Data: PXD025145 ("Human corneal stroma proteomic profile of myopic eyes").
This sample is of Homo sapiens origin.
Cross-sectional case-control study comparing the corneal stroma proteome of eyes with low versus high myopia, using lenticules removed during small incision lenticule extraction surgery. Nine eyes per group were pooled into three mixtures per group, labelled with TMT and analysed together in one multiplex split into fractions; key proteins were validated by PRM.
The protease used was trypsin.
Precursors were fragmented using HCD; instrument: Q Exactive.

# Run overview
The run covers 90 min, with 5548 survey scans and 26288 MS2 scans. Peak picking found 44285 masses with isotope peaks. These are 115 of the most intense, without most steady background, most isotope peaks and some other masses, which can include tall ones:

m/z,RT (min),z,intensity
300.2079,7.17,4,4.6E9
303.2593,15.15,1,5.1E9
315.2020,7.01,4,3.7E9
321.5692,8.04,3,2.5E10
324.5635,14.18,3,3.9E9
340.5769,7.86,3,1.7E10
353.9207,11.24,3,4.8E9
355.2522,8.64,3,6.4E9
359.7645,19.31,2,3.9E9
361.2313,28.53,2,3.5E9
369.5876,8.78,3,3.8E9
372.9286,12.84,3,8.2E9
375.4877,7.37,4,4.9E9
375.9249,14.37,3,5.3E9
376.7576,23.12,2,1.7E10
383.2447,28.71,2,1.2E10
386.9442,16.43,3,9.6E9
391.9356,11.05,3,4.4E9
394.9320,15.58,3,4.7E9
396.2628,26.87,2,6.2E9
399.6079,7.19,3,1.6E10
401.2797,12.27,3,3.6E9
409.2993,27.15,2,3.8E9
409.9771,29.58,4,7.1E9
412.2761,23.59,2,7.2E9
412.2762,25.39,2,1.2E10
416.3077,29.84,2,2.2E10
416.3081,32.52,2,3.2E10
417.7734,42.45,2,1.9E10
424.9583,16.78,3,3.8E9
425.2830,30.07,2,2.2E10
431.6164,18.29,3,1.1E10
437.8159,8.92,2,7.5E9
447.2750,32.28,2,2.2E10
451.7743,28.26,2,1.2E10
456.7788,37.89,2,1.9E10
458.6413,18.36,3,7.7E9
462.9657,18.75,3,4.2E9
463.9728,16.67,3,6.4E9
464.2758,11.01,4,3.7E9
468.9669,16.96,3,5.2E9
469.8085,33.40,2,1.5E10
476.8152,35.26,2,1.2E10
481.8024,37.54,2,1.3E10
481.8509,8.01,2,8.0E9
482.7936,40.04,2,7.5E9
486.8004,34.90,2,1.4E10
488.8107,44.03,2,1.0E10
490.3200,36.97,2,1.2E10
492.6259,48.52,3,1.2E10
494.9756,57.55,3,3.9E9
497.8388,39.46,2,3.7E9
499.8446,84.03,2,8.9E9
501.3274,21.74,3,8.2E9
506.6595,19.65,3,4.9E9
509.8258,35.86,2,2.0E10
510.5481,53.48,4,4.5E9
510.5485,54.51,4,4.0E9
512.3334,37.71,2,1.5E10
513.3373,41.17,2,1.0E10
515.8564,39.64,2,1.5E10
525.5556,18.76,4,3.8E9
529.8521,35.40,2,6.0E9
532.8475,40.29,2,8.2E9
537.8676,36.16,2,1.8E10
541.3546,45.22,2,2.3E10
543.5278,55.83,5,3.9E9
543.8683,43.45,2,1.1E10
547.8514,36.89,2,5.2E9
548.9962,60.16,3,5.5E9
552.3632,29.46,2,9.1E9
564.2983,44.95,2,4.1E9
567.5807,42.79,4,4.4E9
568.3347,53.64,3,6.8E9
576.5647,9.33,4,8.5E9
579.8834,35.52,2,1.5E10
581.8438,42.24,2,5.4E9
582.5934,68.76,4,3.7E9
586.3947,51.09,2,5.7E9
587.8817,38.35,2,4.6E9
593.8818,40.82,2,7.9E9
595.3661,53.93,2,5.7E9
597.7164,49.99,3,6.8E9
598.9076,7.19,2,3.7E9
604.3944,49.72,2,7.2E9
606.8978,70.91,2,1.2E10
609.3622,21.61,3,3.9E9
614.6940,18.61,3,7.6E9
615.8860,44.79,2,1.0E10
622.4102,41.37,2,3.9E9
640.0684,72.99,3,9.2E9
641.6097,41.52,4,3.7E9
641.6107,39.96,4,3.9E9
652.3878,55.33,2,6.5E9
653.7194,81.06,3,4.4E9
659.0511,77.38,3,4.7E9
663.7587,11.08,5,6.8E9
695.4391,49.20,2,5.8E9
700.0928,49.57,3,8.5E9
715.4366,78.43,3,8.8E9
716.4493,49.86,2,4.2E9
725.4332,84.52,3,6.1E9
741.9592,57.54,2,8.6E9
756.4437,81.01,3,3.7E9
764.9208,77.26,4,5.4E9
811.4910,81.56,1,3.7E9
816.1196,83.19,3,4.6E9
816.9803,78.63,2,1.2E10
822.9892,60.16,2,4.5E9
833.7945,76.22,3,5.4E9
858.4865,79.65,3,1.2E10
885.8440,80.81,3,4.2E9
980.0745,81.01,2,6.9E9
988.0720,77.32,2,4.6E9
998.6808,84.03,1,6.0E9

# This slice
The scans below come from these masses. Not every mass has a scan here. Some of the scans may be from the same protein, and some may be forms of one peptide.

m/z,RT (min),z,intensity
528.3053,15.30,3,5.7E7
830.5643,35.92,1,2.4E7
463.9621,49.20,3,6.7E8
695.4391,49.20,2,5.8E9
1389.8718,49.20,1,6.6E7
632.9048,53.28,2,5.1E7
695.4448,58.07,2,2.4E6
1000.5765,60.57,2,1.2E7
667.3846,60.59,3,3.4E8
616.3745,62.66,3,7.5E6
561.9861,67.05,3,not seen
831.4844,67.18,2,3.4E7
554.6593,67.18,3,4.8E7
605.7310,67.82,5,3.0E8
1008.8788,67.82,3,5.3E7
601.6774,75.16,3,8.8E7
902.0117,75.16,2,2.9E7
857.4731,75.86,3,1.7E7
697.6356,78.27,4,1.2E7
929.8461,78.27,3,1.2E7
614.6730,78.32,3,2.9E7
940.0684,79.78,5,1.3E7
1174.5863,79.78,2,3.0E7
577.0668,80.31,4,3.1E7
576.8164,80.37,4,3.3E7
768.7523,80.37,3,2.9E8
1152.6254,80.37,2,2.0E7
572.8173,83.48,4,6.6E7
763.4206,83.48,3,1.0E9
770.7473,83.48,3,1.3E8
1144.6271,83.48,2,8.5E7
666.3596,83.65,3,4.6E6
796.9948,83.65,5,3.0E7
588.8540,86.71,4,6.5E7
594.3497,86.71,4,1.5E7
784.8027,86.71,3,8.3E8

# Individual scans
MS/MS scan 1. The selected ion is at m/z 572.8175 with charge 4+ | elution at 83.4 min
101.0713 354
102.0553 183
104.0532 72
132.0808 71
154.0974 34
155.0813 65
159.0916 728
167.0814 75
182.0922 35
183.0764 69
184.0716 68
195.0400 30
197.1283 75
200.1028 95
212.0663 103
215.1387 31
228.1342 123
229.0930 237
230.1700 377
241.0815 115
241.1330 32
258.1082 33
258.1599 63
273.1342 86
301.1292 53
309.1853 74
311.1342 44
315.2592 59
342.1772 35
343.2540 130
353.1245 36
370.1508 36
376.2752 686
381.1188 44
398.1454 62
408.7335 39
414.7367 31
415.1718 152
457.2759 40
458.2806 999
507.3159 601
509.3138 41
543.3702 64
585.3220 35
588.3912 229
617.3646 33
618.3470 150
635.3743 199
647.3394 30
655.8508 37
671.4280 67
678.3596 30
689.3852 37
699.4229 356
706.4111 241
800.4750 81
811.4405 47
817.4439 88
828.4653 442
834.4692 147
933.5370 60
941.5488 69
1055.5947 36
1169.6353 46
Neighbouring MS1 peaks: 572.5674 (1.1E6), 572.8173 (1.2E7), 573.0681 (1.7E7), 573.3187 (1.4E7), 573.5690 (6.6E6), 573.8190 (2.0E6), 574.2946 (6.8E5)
Best hit: [TMT6plex]-LDLQEINNWVQAQMK[TMT6plex], very strong, 99%
Source protein: Pigment epithelium-derived factor (SERPINF1, P36955)
Matched peaks: 458.28 [b2], 159.09 [W immonium], 376.28 [y1], 507.32 [y2], 828.47 [b5], 230.17 [cleaved tag], 699.42 [b4], 101.07 [Q immonium], 706.41 [y4], 229.09 [NN internal], 635.37 [y3], 102.06 [E immonium], 415.17 [NNW internal], 618.35 [y3-NH3], 834.47 [y5], 343.25 [b1], 228.13 [IN internal], 200.10 [QA internal], 817.44 [y5-NH3], 273.13 [NW-CO internal], 800.48 [a5], 104.05 [M immonium], 941.55 [b6], 671.43 [a4], 543.37 [a3], 933.54 [y6], 315.26 [a1], 301.13 [NW internal], 811.44 [b5-NH3], 1169.64 [b8], 689.39 [y4-NH3], 1055.59 [b7], 342.18 [INN internal], 617.36 [y3-H2O], 258.11 [QE internal]

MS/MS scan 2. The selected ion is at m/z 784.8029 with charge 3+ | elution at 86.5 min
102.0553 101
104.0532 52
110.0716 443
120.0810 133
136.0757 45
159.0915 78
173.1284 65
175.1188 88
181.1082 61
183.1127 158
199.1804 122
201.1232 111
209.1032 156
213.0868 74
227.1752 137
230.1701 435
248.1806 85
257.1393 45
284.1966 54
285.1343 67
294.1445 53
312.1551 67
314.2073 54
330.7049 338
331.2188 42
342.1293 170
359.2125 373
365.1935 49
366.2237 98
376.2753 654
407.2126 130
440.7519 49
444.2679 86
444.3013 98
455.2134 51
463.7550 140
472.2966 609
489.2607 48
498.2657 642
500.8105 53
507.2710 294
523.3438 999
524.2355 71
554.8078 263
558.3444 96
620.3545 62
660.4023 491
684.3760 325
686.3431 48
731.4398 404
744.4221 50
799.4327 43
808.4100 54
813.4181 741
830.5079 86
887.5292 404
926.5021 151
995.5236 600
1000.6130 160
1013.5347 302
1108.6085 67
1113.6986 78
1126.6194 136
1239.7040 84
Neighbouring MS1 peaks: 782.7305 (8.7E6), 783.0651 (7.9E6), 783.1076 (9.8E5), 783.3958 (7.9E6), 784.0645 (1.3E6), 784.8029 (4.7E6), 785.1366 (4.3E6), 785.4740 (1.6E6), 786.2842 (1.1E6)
Best hit: [TMT6plex]-EIPDEISILLLGVAHFK[TMT6plex], very strong, 99%
Source protein: Pigment epithelium-derived factor (SERPINF1, P36955)
Matched peaks: 523.34 [y2], 813.42 [b5], 376.28 [y1], 472.30 [b2], 995.52 [b7-H2O], 660.40 [y3], 110.07 [H immonium], 230.17 [cleaved tag], 731.44 [y4], 887.53 [y6], 359.21 [b1], 330.70 [y3^2], 684.38 [b4], 1013.53 [b7], 342.13 [PDE internal], 1000.61 [y7], 183.11 [IS-H2O internal], 209.10 [AH internal], 926.50 [b6], 227.18 [IL internal], 1126.62 [b8], 120.08 [F immonium], 199.18 [IL-CO internal], 201.12 [IS internal], 102.06 [E immonium], 444.30 [a2], 366.22 [y4^2], 444.27 [y6^2], 830.51 [y5], 1239.70 [b9], 1113.70 [y8], 213.09 [PD internal], 285.13 [HF internal], 1108.61 [b8-H2O], 173.13 [IS-CO internal], 181.11 [AH-CO internal], 314.21 [ISI internal], 284.20 [LLG internal], 500.81 [y7^2], 455.21 [IPDE internal], 365.19 [GVAH internal], 257.14 [HF-CO internal], 331.22 [a1]

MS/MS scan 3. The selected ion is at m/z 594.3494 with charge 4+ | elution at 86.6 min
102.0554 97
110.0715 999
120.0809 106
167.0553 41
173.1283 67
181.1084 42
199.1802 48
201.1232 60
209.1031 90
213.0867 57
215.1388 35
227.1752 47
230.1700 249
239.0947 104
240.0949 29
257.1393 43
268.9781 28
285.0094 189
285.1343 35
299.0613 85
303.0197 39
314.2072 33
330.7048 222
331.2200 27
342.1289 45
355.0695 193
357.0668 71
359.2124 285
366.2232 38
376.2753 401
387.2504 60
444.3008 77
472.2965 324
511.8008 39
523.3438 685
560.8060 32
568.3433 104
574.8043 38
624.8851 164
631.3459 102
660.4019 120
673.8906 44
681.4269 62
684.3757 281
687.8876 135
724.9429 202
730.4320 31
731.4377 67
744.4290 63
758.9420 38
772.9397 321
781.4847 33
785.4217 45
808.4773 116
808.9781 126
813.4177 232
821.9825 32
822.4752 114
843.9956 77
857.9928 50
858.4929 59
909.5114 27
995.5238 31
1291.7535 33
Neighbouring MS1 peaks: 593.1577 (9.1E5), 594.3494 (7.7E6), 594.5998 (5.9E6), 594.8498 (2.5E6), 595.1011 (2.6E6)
Best hit: not identified

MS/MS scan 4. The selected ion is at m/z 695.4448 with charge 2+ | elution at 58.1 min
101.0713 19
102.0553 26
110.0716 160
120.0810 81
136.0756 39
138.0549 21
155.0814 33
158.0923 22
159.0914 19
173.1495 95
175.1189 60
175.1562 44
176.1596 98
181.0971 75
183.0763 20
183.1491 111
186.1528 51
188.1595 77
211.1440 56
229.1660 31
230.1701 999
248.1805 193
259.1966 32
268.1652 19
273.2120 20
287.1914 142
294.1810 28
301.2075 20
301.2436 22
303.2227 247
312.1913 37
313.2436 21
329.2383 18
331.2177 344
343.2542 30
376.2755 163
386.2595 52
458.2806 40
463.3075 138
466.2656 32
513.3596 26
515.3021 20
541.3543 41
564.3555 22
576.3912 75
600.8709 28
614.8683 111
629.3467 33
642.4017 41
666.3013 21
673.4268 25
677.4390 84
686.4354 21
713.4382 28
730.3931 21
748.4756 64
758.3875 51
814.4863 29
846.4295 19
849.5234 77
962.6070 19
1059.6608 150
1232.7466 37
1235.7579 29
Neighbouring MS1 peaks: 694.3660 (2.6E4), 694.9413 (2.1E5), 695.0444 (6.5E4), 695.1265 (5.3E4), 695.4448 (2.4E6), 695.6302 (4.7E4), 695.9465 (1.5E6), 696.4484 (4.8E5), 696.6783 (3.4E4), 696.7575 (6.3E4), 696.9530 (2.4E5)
Best hit: [TMT6plex]-TPLTATLSK[TMT6plex], strong, 90%
Source protein: Immunoglobulin heavy constant alpha 1 (IGHA1, P01876)
Matched peaks: 230.17 [cleaved tag], 331.22 [b1], 303.22 [a1], 376.28 [y1], 1059.66 [y8], 463.31 [y2], 677.44 [y4], 849.52 [y6], 576.39 [y3], 748.48 [y5], 642.40 [b4], 541.35 [b3], 312.19 [PLT internal], 814.49 [b6], 294.18 [PLT-H2O internal], 713.44 [b5], 513.36 [a3], 686.44 [precursor-H2O^2], 962.61 [y7]

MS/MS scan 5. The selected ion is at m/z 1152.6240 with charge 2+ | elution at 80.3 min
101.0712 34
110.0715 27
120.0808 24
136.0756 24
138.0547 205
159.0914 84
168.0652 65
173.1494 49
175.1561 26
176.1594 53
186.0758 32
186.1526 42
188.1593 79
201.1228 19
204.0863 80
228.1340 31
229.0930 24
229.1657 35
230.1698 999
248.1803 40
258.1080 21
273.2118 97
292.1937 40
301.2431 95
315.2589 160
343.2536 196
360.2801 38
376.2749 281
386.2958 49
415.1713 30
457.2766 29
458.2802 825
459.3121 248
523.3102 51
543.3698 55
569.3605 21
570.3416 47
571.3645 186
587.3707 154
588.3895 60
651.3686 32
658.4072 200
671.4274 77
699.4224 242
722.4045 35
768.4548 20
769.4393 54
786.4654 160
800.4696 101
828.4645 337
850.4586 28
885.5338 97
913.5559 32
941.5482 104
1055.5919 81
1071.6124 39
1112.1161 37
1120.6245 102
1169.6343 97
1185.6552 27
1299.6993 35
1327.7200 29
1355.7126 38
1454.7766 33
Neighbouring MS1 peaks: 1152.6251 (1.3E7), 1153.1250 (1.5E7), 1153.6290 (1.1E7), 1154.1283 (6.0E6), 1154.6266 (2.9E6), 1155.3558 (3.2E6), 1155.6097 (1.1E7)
Against scan 1, this peptide measures about 15.99 Da heavier. Shared peaks include that scan's b1, b2, b4, b5, b6, b7, b8 and y1. Shifted by that mass: that scan's y2 to 523.31, y3 to 651.37, y4 to 722.40, y5 to 850.46.
Best hit: [TMT6plex]-LDLQEINNWVQAQM[Oxidation]K[TMT6plex], very strong, 99%
Source protein: Pigment epithelium-derived factor (SERPINF1, P36955)
Matched peaks: 230.17 [cleaved tag], 458.28 [b2], 828.46 [b5], 376.27 [y1], 459.31 [y2-CH4SO], 699.42 [b4], 658.41 [y4-CH4SO], 343.25 [b1], 571.36 [b3], 786.47 [y5-CH4SO], 315.26 [a1], 587.37 [y3-CH4SO], 941.55 [b6], 1120.62 [precursor-CH4SO^2], 800.47 [a5], 885.53 [y6-CH4SO], 1169.63 [b8], 159.09 [W immonium], 1055.59 [b7], 671.43 [a4], 543.37 [a3], 523.31 [y2], 1071.61 [y7-CH4SO], 1355.71 [b9], 1299.70 [y9-CH4SO], 722.40 [y4], 101.07 [Q immonium], 1454.78 [b10], 651.37 [y3], 913.56 [a6], 228.13 [IN internal], 415.17 [NNW internal], 1327.72 [a9], 850.46 [y5], 1185.66 [y8-CH4SO], 229.09 [NN internal], 258.11 [QE internal]

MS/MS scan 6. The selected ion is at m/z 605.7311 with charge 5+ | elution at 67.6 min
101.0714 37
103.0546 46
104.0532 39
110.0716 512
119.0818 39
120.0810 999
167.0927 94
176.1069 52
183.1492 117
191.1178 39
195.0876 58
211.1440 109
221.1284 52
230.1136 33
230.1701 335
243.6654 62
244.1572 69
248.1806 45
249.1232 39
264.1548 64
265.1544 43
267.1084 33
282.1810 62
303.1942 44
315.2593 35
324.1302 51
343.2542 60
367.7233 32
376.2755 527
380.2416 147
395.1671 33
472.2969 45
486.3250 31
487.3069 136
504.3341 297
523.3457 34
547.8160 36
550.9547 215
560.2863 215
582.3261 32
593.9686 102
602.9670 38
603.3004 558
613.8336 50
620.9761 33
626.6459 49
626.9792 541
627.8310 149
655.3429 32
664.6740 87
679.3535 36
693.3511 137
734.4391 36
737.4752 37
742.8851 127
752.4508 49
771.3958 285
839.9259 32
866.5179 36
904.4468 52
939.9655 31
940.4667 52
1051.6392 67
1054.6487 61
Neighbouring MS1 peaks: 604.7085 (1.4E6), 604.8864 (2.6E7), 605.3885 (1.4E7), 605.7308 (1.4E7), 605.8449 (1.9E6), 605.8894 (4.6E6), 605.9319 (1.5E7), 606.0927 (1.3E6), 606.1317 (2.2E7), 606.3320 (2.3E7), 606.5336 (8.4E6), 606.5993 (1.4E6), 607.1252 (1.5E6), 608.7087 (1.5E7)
Best hit: [TMT6plex]-K[TMT6plex]GDTFSC[Carbamidomethyl]MVGHEALPLAFTQK[TMT6plex], very strong, 99%
Source protein: Immunoglobulin heavy constant alpha 1 (IGHA1, P01876)
Matched peaks: 120.08 [F immonium], 603.30 [b12^3], 626.98 [b13^3], 376.28 [y1], 110.07 [H immonium], 230.17 [cleaved tag], 504.33 [y2], 771.40 [b10^2], 560.29 [b11^3], 627.83 [b7^2], 380.24 [b3^2], 693.35 [b8^2], 487.31 [y2-NH3], 742.89 [b9^2], 183.15 [LP-CO internal], 211.14 [LP internal], 167.09 [GH-CO internal], 664.67 [b14^3], 244.16 [y2-NH3^2], 282.18 [ALP internal], 195.09 [GH internal], 904.45 [b12^2], 221.13 [TF-CO internal], 940.47 [b13^2 13C], 324.13 [GHE internal], 752.45 [y4], 303.19 [y3^2], 104.05 [M immonium], 249.12 [TF internal], 101.07 [Q immonium], 734.44 [y4-H2O], 547.82 [b6^2], 395.17 [GHEA internal], 267.11 [HE internal], 230.11 [TQ internal], 367.72 [y4-H2O^2], 839.93 [b11^2], 486.33 [y2-H2O], 939.97 [b13^2]

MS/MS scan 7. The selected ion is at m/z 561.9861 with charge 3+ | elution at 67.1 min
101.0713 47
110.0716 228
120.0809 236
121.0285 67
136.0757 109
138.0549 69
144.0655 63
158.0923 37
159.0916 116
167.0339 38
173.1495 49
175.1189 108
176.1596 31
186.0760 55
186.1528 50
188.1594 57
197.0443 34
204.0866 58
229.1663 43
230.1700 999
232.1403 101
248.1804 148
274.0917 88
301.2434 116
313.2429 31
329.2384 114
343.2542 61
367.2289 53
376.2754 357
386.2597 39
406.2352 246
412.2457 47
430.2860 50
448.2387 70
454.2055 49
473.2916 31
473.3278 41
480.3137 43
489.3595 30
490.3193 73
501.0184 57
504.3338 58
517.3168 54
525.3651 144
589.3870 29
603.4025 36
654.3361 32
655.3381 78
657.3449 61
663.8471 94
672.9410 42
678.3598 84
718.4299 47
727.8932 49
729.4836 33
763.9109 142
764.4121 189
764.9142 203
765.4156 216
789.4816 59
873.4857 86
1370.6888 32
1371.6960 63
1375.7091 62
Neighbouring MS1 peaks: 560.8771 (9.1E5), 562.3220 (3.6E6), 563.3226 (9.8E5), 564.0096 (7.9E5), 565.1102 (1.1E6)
Best hit: [TMT6plex]-VTSIQDWVQK[TMT6plex] and a sodium ion in place of a proton (+21.982 Da), position not fixed by the fragments, strong, 90%
Source protein: Haptoglobin (HP, P00738)
Matched peaks: 230.17 [cleaved tag], 376.28 [y1], 159.09 [W immonium], 301.24 [a1], 329.24 [b1], 678.36 [y9^2], 789.48 [y4], 504.33 [y2], 517.32 [b3], 430.29 [b2], 101.07 [Q immonium], 603.40 [y3]

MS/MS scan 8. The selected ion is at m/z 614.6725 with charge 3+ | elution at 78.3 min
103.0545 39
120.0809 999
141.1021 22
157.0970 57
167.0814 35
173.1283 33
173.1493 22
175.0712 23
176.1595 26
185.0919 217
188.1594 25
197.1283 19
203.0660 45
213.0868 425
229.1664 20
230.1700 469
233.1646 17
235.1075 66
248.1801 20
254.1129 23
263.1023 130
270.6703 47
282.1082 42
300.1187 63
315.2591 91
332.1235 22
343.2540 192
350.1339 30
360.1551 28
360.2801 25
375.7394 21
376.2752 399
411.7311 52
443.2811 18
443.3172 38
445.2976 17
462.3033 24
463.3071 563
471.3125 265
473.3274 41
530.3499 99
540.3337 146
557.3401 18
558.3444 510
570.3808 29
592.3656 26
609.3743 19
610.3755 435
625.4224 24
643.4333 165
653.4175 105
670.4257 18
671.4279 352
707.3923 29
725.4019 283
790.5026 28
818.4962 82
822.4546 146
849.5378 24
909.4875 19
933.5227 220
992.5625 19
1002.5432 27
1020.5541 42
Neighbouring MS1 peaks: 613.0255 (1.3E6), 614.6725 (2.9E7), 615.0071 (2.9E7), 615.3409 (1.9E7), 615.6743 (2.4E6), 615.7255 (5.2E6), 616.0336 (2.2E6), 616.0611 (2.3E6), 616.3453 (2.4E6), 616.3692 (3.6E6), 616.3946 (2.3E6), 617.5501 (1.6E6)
Best hit: [TMT6plex]-LQSLFDSPDFSK[TMT6plex], very strong, 99%
Source protein: Pigment epithelium-derived factor (SERPINF1, P36955)
Matched peaks: 120.08 [F immonium], 463.31 [y2], 558.34 [b3], 230.17 [cleaved tag], 610.38 [y3], 213.09 [PD internal], 376.28 [y1], 671.43 [b4], 725.40 [y4], 471.31 [b2], 933.52 [b6], 185.09 [SP internal], 343.25 [b1], 643.43 [a4], 822.45 [y5], 540.33 [b3-H2O], 263.10 [FD internal], 653.42 [b4-H2O], 530.35 [a3], 315.26 [a1], 818.50 [b5], 235.11 [FS internal], 300.12 [DSP internal], 157.10 [SP-CO internal], 411.73 [y5^2], 203.07 [DS internal], 282.11 [DSP-H2O internal], 1020.55 [b7], 443.32 [a2], 167.08 [SP-H2O internal], 350.13 [FDS internal], 707.39 [y4-H2O], 360.16 [PDF internal], 790.50 [a5], 1002.54 [b7-H2O], 592.37 [y3-H2O], 175.07 [DS-CO internal], 332.12 [FDS-H2O internal], 992.56 [a7], 909.49 [y6], 445.30 [y2-H2O]

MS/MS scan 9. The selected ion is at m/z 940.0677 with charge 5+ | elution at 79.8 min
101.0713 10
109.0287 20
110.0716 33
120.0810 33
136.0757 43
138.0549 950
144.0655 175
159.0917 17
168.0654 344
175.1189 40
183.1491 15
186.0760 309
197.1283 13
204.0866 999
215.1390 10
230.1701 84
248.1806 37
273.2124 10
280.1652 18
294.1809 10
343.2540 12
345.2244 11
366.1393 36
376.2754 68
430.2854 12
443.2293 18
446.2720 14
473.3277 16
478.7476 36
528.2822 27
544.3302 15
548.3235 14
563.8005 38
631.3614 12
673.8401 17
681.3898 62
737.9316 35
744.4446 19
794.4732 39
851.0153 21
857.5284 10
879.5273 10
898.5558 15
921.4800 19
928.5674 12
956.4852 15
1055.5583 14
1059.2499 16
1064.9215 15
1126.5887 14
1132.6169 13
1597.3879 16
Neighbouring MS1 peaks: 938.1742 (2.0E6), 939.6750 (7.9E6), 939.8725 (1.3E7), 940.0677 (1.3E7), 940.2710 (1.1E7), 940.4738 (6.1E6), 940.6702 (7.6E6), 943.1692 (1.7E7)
Best hit: [TMT6plex]-LSLHRPALEDLLLGSEAN[Glycan:HexNAc5Hex3]LTC[Carbamidomethyl]TLTGLR at M+2, strong, 90%
Source protein: Immunoglobulin heavy constant alpha 1 (IGHA1, P01876) (or a close relative)
Matched peaks: 204.09 [HexNAc oxonium], 138.05 [HexNAc fragment oxonium], 168.07 [HexNAc-2H2O oxonium], 186.08 [HexNAc-H2O oxonium], 144.07 [HexNAc fragment oxonium], 230.17 [cleaved tag], 681.39 [b10^2], 175.12 [y1], 794.47 [b12^2], 366.14 [HexHexNAc oxonium], 737.93 [b11^2], 110.07 [H immonium], 851.02 [b13^2], 921.48 [y8], 1064.92 [Y0^3], 446.27 [y4], 197.13 [LT-H2O internal], 1132.62 [Y1^3], 343.25 [b1], 430.29 [b2], 345.22 [y3], 879.53 [b14^2], 215.14 [LT internal]

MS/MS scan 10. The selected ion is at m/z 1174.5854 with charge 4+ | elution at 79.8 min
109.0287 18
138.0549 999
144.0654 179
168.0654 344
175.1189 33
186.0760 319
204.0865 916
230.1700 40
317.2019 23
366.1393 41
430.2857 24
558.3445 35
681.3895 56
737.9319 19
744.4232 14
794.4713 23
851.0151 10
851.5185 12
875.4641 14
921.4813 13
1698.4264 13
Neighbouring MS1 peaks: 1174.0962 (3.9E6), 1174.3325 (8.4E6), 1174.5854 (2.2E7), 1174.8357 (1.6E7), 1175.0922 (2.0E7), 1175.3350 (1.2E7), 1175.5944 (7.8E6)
Best hit: unidentified

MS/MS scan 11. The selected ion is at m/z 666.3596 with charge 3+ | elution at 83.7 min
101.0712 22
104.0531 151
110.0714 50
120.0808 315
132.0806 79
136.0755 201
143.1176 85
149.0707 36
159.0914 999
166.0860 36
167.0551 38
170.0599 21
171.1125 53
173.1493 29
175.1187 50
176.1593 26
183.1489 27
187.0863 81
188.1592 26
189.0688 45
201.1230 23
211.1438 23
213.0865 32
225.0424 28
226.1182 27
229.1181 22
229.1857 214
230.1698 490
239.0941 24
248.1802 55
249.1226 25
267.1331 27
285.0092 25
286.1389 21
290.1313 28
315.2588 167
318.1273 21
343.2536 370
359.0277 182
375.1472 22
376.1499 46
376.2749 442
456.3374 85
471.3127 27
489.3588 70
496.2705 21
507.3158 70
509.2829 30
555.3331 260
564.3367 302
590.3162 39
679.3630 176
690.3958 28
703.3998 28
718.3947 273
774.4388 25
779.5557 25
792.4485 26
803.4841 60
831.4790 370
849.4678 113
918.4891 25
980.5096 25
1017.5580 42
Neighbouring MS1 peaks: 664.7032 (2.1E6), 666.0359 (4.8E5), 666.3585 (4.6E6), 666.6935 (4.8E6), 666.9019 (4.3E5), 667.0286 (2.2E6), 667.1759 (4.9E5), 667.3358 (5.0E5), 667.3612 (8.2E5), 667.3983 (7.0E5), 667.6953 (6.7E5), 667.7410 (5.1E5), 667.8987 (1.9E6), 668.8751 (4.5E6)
Best hit: [TMT6plex]-IPDYLWMGLDGMK[TMT6plex], very strong, 99%
Source protein: Lanosterol synthase (LSS, P48449)
Matched peaks: 159.09 [W immonium], 230.17 [cleaved tag], 376.27 [y1], 343.25 [b1], 831.48 [b5], 564.34 [y3], 718.39 [b4], 555.33 [b3], 136.08 [Y immonium], 679.36 [y4], 315.26 [a1], 104.05 [M immonium], 849.47 [y6], 143.12 [GL-CO internal], 507.32 [y2], 803.48 [a5], 171.11 [GL internal], 376.15 [PDY internal], 189.07 [MG internal], 1017.56 [b6], 213.09 [PD internal], 290.13 [WM-CO internal], 792.45 [y5], 774.44 [y5-H2O], 980.51 [y7], 201.12 [LD-CO internal], 375.15 [WMG internal], 229.12 [LD internal], 318.13 [WM internal], 286.14 [GLD internal]

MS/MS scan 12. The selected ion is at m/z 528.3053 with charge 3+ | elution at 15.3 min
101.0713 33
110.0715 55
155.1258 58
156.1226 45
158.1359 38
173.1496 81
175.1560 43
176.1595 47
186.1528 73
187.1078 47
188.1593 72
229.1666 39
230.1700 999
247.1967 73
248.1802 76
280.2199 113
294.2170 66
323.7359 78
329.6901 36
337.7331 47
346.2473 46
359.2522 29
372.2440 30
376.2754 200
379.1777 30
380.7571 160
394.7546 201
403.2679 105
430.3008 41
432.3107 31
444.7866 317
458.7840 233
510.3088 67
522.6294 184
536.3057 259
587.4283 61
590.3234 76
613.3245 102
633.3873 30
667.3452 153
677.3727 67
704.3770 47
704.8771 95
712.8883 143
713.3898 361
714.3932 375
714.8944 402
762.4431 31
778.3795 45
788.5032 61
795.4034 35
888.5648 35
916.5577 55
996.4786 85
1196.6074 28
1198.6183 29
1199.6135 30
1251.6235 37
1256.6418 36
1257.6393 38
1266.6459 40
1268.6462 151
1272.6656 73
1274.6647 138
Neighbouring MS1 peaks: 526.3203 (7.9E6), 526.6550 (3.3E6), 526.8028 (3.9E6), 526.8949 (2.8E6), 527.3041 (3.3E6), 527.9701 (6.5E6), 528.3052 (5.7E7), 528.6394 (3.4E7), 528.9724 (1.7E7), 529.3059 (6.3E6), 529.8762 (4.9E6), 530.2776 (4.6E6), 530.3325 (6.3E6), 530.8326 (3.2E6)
Best hit: [TMT6plex]-K[TMT6plex]SNQMC[Carbamidomethyl]K[TMT6plex], very strong, 99%
Source protein: Integrin beta-like protein 1 (ITGBL1, O95965)
Matched peaks: 230.17 [cleaved tag], 536.31 [y2], 458.78 [b4^2], 394.75 [b3^2], 376.28 [y1], 522.63 [precursor-NH3^3], 667.35 [y3], 996.48 [y6], 294.22 [b1^2], 788.50 [b3], 587.43 [b1], 916.56 [b4], 337.73 [b2^2], 778.38 [y4-NH3], 888.56 [a4], 795.40 [y4], 101.07 [Q immonium], 359.25 [y1-NH3]

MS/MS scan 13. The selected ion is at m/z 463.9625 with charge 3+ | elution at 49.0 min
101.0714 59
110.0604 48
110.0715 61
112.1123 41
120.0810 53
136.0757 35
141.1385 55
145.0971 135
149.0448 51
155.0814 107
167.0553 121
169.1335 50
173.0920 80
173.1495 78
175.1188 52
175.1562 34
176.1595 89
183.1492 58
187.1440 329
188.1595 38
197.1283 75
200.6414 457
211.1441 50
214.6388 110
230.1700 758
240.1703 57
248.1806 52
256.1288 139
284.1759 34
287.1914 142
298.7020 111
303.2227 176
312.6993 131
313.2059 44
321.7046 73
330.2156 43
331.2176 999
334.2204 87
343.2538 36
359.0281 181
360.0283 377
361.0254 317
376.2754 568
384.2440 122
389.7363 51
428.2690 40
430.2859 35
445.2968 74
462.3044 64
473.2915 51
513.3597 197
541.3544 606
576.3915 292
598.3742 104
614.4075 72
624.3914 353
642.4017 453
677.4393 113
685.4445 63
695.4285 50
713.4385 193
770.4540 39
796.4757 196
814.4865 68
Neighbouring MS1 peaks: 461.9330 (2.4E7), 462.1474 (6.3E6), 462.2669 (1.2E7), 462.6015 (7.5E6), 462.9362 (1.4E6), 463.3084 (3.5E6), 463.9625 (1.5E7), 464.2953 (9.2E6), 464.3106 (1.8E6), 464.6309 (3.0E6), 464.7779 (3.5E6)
The same neutral mass as scan 4, in a different charge state, but 9 min earlier. The peaks in common include scan 4's b1, b3, b4, b5, b6, y1, y3 and y4.
Best hit: [TMT6plex]-TPLTATLSK[TMT6plex], very strong, 99%
Source protein: Immunoglobulin heavy constant alpha 1 (IGHA1, P01876)
Matched peaks: 331.22 [b1], 230.17 [cleaved tag], 541.35 [b3], 376.28 [y1], 642.40 [b4], 624.39 [b4-H2O], 576.39 [y3], 513.36 [a3], 796.48 [b6-H2O], 713.44 [b5], 303.22 [a1], 145.10 [TA-CO internal], 677.44 [y4], 155.08 [TA-H2O internal], 173.09 [TA internal], 445.30 [y2-H2O], 614.41 [a4], 814.49 [b6], 685.44 [a5], 183.15 [PL-CO internal], 473.29 [y7-NH3^2], 211.14 [PL internal], 695.43 [b5-H2O], 330.22 [y4-H2O^2], 428.27 [b2]

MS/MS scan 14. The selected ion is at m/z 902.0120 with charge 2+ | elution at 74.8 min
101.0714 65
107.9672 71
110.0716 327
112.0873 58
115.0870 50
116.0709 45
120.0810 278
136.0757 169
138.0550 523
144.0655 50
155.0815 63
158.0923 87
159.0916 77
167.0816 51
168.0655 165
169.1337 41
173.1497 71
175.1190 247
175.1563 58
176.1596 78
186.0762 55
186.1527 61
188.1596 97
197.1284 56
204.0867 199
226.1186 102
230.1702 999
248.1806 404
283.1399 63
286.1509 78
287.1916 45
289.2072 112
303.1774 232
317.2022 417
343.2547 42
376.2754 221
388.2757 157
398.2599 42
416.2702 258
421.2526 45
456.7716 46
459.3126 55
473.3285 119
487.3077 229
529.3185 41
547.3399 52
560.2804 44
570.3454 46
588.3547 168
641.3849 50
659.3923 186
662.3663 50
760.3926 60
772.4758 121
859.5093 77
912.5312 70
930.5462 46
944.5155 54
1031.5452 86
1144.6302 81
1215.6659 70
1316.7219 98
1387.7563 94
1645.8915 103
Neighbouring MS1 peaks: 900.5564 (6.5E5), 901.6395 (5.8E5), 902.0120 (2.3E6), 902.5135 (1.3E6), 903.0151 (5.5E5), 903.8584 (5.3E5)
Best hit: [TMT6plex]-SVATALSALSLGAEQR, very strong, 99%
Source protein: Pigment epithelium-derived factor (SERPINF1, P36955)
Matched peaks: 230.17 [cleaved tag], 317.20 [b1], 416.27 [b2], 175.12 [y1], 303.18 [y2], 487.31 [b3], 659.39 [b5], 588.35 [b4], 388.28 [a2], 772.48 [b6], 289.21 [a1], 1316.72 [y13], 1387.76 [y14], 158.09 [y1-NH3], 1031.55 [y10], 1144.63 [y11], 286.15 [y2-NH3], 859.51 [b7], 912.53 [b8-H2O], 1215.67 [y12], 101.07 [Q immonium], 760.39 [y7], 112.09 [R-NH3 immonium], 459.31 [a3], 944.52 [y9], 641.38 [b5-H2O], 570.35 [b4-H2O], 930.55 [b8], 560.28 [y5], 398.26 [b2-H2O]

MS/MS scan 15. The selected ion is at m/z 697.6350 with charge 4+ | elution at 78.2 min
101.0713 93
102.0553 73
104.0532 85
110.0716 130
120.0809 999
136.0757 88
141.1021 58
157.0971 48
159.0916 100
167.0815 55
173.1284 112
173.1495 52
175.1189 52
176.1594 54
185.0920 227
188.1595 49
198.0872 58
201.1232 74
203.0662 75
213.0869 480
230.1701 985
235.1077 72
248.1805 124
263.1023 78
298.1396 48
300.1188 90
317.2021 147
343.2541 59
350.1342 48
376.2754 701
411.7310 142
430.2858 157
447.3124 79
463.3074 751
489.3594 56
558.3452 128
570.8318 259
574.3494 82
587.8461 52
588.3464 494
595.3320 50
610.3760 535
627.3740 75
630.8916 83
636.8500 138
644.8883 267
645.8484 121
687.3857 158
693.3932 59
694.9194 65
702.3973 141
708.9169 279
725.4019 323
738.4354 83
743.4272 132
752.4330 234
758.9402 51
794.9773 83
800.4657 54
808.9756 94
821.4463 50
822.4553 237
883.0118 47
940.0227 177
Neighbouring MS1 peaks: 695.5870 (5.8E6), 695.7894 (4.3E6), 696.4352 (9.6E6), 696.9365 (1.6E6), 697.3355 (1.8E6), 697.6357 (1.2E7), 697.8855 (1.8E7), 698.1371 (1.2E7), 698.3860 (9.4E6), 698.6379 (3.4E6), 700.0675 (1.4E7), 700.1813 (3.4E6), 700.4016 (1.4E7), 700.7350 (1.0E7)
Relative to scan 8, this peptide measures about 945.52 Da heavier. Recurring here: that scan's y1, y2, y3, y4, y5 and y5^2.
Best hit: [TMT6plex]-SLQEMK[TMT6plex]LQSLFDSPDFSK[TMT6plex], very strong, 99%
Source protein: Pigment epithelium-derived factor (SERPINF1, P36955)
Matched peaks: 120.08 [F immonium], 230.17 [cleaved tag], 463.31 [y2], 376.28 [y1], 610.38 [y3], 588.35 [b6^2], 213.09 [PD internal], 725.40 [y4], 708.92 [b8^2], 644.89 [b7^2], 822.46 [y5], 752.43 [b9^2], 185.09 [SP internal], 940.02 [b12^2], 687.39 [b4], 430.29 [b2], 317.20 [b1], 411.73 [y5^2], 743.43 [b9-H2O^2], 558.35 [b3], 173.13 [SL-CO internal], 808.98 [b10^2], 101.07 [Q immonium], 300.12 [DSP internal], 104.05 [M immonium], 263.10 [FD internal], 203.07 [DS internal], 201.12 [SL internal], 102.06 [E immonium], 235.11 [FS internal], 167.08 [SP-H2O internal], 800.47 [b10-NH3^2], 157.10 [SP-CO internal], 350.13 [FDS internal]

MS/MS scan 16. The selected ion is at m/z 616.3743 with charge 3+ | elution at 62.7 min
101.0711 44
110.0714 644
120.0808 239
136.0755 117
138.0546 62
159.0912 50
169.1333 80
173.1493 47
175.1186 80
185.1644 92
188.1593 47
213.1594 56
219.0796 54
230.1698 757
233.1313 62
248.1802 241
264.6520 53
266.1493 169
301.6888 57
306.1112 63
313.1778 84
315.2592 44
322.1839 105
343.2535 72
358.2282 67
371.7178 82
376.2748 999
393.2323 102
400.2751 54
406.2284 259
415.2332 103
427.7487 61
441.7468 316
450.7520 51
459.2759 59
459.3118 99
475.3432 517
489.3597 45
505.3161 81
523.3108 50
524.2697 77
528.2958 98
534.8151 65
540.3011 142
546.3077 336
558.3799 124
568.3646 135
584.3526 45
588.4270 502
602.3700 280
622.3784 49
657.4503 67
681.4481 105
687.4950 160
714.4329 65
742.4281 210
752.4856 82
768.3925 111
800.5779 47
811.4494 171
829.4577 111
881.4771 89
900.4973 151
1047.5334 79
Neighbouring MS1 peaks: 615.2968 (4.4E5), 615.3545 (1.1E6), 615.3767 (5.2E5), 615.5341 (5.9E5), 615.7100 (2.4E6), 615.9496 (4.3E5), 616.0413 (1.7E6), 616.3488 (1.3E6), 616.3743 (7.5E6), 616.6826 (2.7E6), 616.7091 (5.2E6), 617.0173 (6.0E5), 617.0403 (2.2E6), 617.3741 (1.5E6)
Best hit: [TMT6plex]-QTSPVSAM[Oxidation]LVLVK[TMT6plex], very strong, 99%
Source protein: EGF-containing fibulin-like extracellular matrix protein 1 (EFEMP1, Q12805)
Matched peaks: 376.27 [y1], 230.17 [cleaved tag], 475.34 [y2], 588.43 [y3], 546.31 [b3], 742.43 [b5], 811.45 [b6-H2O], 687.50 [y4], 900.50 [b7], 829.46 [b6], 528.30 [b3-H2O], 1047.53 [b8], 358.23 [b1], 714.43 [a5], 306.11 [SAM[Oxidation] internal], 459.28 [b2], 800.58 [y5], 101.07 [Q immonium]

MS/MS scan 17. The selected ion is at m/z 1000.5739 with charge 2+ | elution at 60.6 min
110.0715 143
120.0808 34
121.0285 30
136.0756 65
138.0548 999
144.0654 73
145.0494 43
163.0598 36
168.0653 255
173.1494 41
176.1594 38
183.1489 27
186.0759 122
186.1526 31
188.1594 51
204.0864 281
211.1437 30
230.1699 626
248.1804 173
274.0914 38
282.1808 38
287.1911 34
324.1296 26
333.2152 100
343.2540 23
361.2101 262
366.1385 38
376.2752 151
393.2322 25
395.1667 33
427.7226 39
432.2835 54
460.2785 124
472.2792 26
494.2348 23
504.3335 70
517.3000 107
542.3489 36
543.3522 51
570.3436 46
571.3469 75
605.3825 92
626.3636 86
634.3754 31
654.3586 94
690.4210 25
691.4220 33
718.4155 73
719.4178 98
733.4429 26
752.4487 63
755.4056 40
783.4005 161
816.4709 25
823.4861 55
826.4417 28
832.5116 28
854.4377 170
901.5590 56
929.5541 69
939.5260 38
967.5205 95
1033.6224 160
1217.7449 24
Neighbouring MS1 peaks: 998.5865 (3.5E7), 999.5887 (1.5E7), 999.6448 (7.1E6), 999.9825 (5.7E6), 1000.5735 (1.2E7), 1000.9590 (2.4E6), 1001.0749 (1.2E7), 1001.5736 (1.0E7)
Against scan 6, this peptide measures about 1024.49 Da lighter. The peaks in common include that scan's y1, y2 and y4.
Best hit: [TMT6plex]-MVGHEALPLAFTQK[TMT6plex], very strong, 99%
Source protein: Immunoglobulin heavy constant alpha 1 (IGHA1, P01876) (or a close relative)
Matched peaks: 230.17 [cleaved tag], 361.21 [b1], 854.44 [b6], 783.40 [b5], 1033.62 [y7], 376.28 [y1], 110.07 [H immonium], 460.28 [b2], 517.30 [b3], 333.22 [a1], 967.52 [b7], 654.36 [b4], 605.38 [y3], 626.36 [a4], 504.33 [y2], 752.45 [y4], 823.49 [y5], 432.28 [a2], 755.41 [a5], 282.18 [ALP internal], 939.53 [a7], 120.08 [F immonium], 395.17 [GHEA internal], 826.44 [a6], 324.13 [GHE internal], 1217.74 [y9]

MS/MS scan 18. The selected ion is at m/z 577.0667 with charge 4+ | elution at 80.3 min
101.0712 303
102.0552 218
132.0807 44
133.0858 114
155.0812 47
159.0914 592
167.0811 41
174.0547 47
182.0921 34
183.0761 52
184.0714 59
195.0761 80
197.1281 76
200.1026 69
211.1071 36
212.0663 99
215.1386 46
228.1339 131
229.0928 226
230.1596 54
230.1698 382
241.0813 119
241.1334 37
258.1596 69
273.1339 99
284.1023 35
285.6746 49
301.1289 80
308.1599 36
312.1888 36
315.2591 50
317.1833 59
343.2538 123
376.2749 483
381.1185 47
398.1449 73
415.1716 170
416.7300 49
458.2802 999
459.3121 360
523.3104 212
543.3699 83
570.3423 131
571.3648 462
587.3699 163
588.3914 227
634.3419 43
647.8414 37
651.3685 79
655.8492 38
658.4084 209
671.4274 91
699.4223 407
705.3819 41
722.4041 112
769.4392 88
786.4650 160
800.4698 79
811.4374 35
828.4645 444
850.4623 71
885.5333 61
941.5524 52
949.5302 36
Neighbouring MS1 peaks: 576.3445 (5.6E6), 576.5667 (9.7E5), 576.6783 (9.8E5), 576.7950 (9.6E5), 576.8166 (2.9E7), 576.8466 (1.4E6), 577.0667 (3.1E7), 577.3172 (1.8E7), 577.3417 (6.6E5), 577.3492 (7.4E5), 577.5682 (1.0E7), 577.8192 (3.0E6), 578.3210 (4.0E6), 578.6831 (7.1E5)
Best hit: [TMT6plex]-LDLQEINNWVQAQM[Oxidation]K[TMT6plex] at M+1, very strong, 98%
Source protein: Pigment epithelium-derived factor (SERPINF1, P36955)
Matched peaks: 458.28 [b2], 159.09 [W immonium], 376.27 [y1], 571.36 [b3], 828.46 [b5], 699.42 [b4], 230.17 [cleaved tag], 459.31 [y2-CH4SO], 101.07 [Q immonium], 229.09 [NN internal], 102.06 [E immonium], 523.31 [y2], 658.41 [y4-CH4SO], 415.17 [NNW internal], 587.37 [y3-CH4SO], 786.47 [y5-CH4SO], 228.13 [IN internal], 343.25 [b1], 722.40 [y4], 273.13 [NW-CO internal], 671.43 [a4], 543.37 [a3], 301.13 [NW internal], 651.37 [y3], 800.47 [a5], 850.46 [y5], 200.10 [QA internal], 885.53 [y6-CH4SO], 941.55 [b6], 315.26 [a1], 634.34 [y3-NH3], 705.38 [y4-NH3], 949.53 [y6], 811.44 [b5-NH3]

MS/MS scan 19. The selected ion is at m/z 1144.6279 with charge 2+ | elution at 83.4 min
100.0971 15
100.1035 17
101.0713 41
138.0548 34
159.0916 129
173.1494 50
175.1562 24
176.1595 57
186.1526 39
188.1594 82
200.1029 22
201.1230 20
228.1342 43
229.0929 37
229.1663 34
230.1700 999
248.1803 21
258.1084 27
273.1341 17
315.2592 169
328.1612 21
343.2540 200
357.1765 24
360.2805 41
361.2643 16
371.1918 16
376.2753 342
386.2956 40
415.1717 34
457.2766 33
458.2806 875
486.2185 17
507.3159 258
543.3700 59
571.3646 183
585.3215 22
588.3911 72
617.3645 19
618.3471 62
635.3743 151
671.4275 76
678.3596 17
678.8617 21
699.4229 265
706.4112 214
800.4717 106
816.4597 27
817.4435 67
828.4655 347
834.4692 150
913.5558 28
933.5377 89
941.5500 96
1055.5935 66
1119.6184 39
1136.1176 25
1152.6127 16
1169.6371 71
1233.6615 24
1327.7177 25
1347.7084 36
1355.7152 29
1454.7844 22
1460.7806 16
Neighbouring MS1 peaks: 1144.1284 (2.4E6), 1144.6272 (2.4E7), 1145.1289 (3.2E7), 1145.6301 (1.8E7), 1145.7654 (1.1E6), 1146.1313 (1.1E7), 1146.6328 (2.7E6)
The same neutral mass as scan 1, in a different charge state and at about the same time. Shared peaks include scan 1's b7, b8, y1, y2, y3, y4, y5 and y6.
Best hit: [TMT6plex]-LDLQEINNWVQAQMK[TMT6plex], very strong, 99%
Source protein: Pigment epithelium-derived factor (SERPINF1, P36955)
Matched peaks: 230.17 [cleaved tag], 458.28 [b2], 828.47 [b5], 376.28 [y1], 699.42 [b4], 507.32 [y2], 706.41 [y4], 343.25 [b1], 571.36 [b3], 315.26 [a1], 635.37 [y3], 834.47 [y5], 159.09 [W immonium], 800.47 [a5], 941.55 [b6], 933.54 [y6], 671.43 [a4], 1169.64 [b8], 817.44 [y5-NH3], 1055.59 [b7], 618.35 [y3-NH3], 543.37 [a3], 228.13 [IN internal], 101.07 [Q immonium], 1119.62 [y7], 229.09 [NN internal], 1347.71 [y9], 415.17 [NNW internal], 1355.72 [b9], 913.56 [a6], 258.11 [QE internal], 1136.12 [precursor-NH3^2], 1327.72 [a9], 1233.66 [y8], 357.18 [DLQ internal], 200.10 [QA internal], 1454.78 [b10], 328.16 [QAQ internal], 617.36 [y3-H2O], 486.22 [DLQE internal], 371.19 [LQE internal], 1152.61 [b8-NH3], 1460.78 [y10]

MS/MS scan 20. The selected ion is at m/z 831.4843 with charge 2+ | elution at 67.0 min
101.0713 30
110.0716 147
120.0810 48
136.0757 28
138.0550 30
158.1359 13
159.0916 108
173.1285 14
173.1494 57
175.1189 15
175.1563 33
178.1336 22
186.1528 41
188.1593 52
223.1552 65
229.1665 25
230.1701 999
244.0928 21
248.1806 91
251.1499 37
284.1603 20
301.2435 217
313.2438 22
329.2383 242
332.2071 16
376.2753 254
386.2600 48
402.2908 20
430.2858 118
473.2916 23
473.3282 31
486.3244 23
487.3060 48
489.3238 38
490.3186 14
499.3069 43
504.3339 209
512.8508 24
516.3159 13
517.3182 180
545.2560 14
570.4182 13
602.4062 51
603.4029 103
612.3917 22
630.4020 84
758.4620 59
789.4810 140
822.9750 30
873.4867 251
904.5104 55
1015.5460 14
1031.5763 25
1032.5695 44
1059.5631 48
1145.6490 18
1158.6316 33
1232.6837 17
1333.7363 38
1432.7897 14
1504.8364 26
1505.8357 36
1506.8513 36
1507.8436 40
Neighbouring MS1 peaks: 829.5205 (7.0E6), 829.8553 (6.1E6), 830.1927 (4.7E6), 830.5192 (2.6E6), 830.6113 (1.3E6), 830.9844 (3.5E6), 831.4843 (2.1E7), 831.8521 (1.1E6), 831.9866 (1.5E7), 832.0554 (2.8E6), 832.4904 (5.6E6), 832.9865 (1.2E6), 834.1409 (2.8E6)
Compared with scan 7, the neutral mass is about 21.98 Da lighter. Shared peaks include scan 7's b1, b2, b3, y1, y2, y3 and y4.
Best hit: [TMT6plex]-VTSIQDWVQK[TMT6plex], very strong, 99%
Source protein: Haptoglobin (HP, P00738)
Matched peaks: 230.17 [cleaved tag], 376.28 [y1], 873.49 [b6], 329.24 [b1], 301.24 [a1], 504.33 [y2], 517.32 [b3], 789.48 [y4], 430.29 [b2], 159.09 [W immonium], 603.40 [y3], 630.40 [b4], 758.46 [b5], 904.51 [y5], 602.41 [a4], 487.31 [y2-NH3], 1059.56 [b7], 1032.57 [y6], 499.31 [b3-H2O], 489.32 [a3], 1333.74 [y9], 1158.63 [b8], 101.07 [Q immonium], 822.98 [precursor-NH3^2], 1031.58 [a7], 486.32 [y2-H2O], 612.39 [b4-H2O], 244.09 [QD internal], 402.29 [a2], 1145.65 [y7], 1232.68 [y8], 1015.55 [y6-NH3]

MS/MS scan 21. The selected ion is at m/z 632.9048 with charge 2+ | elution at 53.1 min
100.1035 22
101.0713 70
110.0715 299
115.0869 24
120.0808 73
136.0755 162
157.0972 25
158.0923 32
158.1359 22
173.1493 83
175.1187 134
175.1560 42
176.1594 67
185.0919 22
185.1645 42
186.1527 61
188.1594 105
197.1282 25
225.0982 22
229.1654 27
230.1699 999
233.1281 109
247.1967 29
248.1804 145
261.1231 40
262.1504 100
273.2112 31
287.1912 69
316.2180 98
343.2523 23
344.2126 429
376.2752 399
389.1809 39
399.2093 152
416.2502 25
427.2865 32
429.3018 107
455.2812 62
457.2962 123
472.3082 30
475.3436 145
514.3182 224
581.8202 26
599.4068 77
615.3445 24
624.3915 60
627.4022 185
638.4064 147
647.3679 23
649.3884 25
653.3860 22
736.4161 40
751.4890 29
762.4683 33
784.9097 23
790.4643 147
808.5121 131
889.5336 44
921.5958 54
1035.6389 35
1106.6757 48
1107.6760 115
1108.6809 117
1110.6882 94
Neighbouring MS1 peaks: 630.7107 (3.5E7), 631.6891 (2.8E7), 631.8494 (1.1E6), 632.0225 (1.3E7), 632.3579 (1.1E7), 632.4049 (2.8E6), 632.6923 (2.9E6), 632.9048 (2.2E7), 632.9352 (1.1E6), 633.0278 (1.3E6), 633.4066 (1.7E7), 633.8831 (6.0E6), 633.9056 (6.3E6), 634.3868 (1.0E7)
Best hit: [TMT6plex]-NLGLYVK[TMT6plex], very strong, 99%
Source protein: Neutral alpha-glucosidase AB (GANAB, Q14697)
Matched peaks: 230.17 [cleaved tag], 344.21 [b1], 376.28 [y1], 514.32 [b3], 627.40 [b4], 136.08 [Y immonium], 638.41 [y3], 790.46 [b5], 475.34 [y2], 808.51 [y5], 457.30 [b2], 429.30 [a2], 316.22 [a1], 599.41 [a4], 624.39 [precursor-NH3^2], 921.60 [y6], 889.53 [b6], 762.47 [a5], 751.49 [y4]

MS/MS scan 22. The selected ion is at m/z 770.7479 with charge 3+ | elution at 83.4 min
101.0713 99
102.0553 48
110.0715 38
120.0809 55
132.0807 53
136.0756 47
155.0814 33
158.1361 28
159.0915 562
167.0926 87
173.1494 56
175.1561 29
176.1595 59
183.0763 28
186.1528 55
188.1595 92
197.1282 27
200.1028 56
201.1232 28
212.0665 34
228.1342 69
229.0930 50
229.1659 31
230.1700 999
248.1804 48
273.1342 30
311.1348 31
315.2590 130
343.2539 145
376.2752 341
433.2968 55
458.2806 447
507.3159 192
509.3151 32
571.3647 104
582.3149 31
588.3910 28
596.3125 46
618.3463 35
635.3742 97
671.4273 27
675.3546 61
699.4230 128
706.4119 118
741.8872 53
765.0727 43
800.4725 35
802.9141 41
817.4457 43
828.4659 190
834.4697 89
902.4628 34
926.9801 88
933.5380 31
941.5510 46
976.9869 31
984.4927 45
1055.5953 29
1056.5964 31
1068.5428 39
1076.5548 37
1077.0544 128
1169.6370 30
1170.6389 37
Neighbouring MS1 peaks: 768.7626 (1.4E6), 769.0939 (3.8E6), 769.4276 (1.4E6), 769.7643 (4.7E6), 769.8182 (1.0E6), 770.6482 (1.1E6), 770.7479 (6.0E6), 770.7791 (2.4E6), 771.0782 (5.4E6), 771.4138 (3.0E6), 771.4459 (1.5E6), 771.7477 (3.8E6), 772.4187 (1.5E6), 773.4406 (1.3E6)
Best hit: no reliable match

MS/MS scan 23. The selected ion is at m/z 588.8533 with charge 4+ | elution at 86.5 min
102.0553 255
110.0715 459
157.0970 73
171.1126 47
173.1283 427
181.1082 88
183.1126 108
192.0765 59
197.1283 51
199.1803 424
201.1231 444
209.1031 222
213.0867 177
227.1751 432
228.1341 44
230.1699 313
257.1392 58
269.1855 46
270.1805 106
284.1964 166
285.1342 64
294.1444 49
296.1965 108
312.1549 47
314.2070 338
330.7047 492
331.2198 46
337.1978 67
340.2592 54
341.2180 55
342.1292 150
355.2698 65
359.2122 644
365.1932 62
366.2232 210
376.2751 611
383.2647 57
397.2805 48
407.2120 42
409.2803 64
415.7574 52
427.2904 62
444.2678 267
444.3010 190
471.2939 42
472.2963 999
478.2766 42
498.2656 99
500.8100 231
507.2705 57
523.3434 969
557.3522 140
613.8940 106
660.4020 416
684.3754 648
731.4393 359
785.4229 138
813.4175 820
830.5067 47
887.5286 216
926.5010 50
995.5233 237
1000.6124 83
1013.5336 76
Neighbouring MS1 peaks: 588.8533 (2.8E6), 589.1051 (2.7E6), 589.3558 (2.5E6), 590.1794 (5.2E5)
Same neutral mass as scan 2, at another charge and at about the same time. The peaks in common include scan 2's y3^2, y4, y4^2, y5, y6, y6^2, y7 and y7^2.
Best hit: [TMT6plex]-EIPDEISILLLGVAHFK[TMT6plex], very strong, 99%
Source protein: Pigment epithelium-derived factor (SERPINF1, P36955)
Matched peaks: 472.30 [b2], 523.34 [y2], 813.42 [b5], 684.38 [b4], 359.21 [b1], 376.28 [y1], 330.70 [y3^2], 110.07 [H immonium], 201.12 [IS internal], 227.18 [IL internal], 173.13 [IS-CO internal], 199.18 [IL-CO internal], 660.40 [y3], 731.44 [y4], 314.21 [ISI internal], 230.17 [cleaved tag], 444.27 [y6^2], 102.06 [E immonium], 995.52 [b7-H2O], 500.81 [y7^2], 209.10 [AH internal], 887.53 [y6], 366.22 [y4^2], 444.30 [a2], 213.09 [PD internal], 284.20 [LLG internal], 342.13 [PDE internal], 557.35 [y8^2], 785.42 [a5], 296.20 [ISI-H2O internal], 183.11 [IS-H2O internal], 270.18 [LGV internal], 613.89 [y9^2], 181.11 [AH-CO internal], 1000.61 [y7], 1013.53 [b7], 157.10 [GV internal], 285.13 [HF internal], 365.19 [GVAH internal], 427.29 [ISIL internal], 257.14 [HF-CO internal], 383.26 [LLGV internal], 341.22 [LGVA internal], 340.26 [ILL internal], 415.76 [y5^2], 926.50 [b6], 397.28 [LLLG internal], 171.11 [LG internal], 830.51 [y5], 331.22 [a1], 228.13 [GVA internal]

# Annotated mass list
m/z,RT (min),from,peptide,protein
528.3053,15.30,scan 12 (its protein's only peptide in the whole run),[TMT6plex]-K[TMT6plex]SNQMC[Carbamidomethyl]K[TMT6plex],ITGBL1 (rests on one peptide)
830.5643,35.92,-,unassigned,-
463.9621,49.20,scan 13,[TMT6plex]-TPLTATLSK[TMT6plex],IGHA1
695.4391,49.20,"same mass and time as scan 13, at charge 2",[TMT6plex]-TPLTATLSK[TMT6plex],IGHA1
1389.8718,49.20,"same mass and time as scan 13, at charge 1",[TMT6plex]-TPLTATLSK[TMT6plex],IGHA1
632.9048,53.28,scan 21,[TMT6plex]-NLGLYVK[TMT6plex],GANAB
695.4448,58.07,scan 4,[TMT6plex]-TPLTATLSK[TMT6plex],IGHA1
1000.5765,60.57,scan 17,[TMT6plex]-MVGHEALPLAFTQK[TMT6plex],IGHA1 (or a close relative)
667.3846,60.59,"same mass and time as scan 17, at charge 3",[TMT6plex]-MVGHEALPLAFTQK[TMT6plex],IGHA1 (or a close relative)
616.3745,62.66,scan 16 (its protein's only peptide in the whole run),[TMT6plex]-QTSPVSAM[Oxidation]LVLVK[TMT6plex],EFEMP1 (rests on one peptide)
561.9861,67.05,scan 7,[TMT6plex]-VTSIQDWVQK[TMT6plex] + a sodium ion in place of a proton (+21.982 Da) (site open),HP
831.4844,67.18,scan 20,[TMT6plex]-VTSIQDWVQK[TMT6plex],HP
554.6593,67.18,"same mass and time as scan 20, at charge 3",[TMT6plex]-VTSIQDWVQK[TMT6plex],HP
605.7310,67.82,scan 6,[TMT6plex]-K[TMT6plex]GDTFSC[Carbamidomethyl]MVGHEALPLAFTQK[TMT6plex],IGHA1
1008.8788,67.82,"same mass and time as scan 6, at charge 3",[TMT6plex]-K[TMT6plex]GDTFSC[Carbamidomethyl]MVGHEALPLAFTQK[TMT6plex],IGHA1
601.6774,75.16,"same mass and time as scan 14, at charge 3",[TMT6plex]-SVATALSALSLGAEQR,SERPINF1
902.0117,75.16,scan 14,[TMT6plex]-SVATALSALSLGAEQR,SERPINF1
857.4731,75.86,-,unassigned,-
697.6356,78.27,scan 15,[TMT6plex]-SLQEMK[TMT6plex]LQSLFDSPDFSK[TMT6plex],SERPINF1
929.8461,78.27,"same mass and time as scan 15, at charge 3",[TMT6plex]-SLQEMK[TMT6plex]LQSLFDSPDFSK[TMT6plex],SERPINF1
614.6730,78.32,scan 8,[TMT6plex]-LQSLFDSPDFSK[TMT6plex],SERPINF1
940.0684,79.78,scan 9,[TMT6plex]-LSLHRPALEDLLLGSEAN[Glycan:HexNAc5Hex3]LTC[Carbamidomethyl]TLTGLR at M+2,IGHA1 (or a close relative)
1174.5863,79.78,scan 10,unassigned,-
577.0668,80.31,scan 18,[TMT6plex]-LDLQEINNWVQAQM[Oxidation]K[TMT6plex] at M+1,SERPINF1
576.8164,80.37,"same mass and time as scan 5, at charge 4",[TMT6plex]-LDLQEINNWVQAQM[Oxidation]K[TMT6plex],SERPINF1
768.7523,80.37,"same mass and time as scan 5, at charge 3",[TMT6plex]-LDLQEINNWVQAQM[Oxidation]K[TMT6plex],SERPINF1
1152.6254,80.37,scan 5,[TMT6plex]-LDLQEINNWVQAQM[Oxidation]K[TMT6plex],SERPINF1
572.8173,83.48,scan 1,[TMT6plex]-LDLQEINNWVQAQMK[TMT6plex],SERPINF1
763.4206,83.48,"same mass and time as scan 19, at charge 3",[TMT6plex]-LDLQEINNWVQAQMK[TMT6plex],SERPINF1
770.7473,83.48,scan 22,unassigned,-
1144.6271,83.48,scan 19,[TMT6plex]-LDLQEINNWVQAQMK[TMT6plex],SERPINF1
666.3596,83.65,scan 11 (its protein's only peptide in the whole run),[TMT6plex]-IPDYLWMGLDGMK[TMT6plex],LSS (rests on one peptide)
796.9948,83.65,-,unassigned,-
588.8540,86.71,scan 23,[TMT6plex]-EIPDEISILLLGVAHFK[TMT6plex],SERPINF1
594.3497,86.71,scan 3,unassigned,-
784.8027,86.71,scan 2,[TMT6plex]-EIPDEISILLLGVAHFK[TMT6plex],SERPINF1

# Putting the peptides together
- Scans 1, 2, 5, 8, 14, 15, 18, 19 and 23: 5 peptides of Pigment epithelium-derived factor (SERPINF1, P36955). These scans cover residues 84-99, 175-189, 198-214 and 328-345 of its 418 residues.
- Scans 4, 6, 9, 13 and 17: 4 peptides of Immunoglobulin heavy constant alpha 1 (IGHA1, P01876). These scans cover residues 127-153, 213-221 and 307-327 of its 398 residues. 2 of the peptides could also come from a close relative.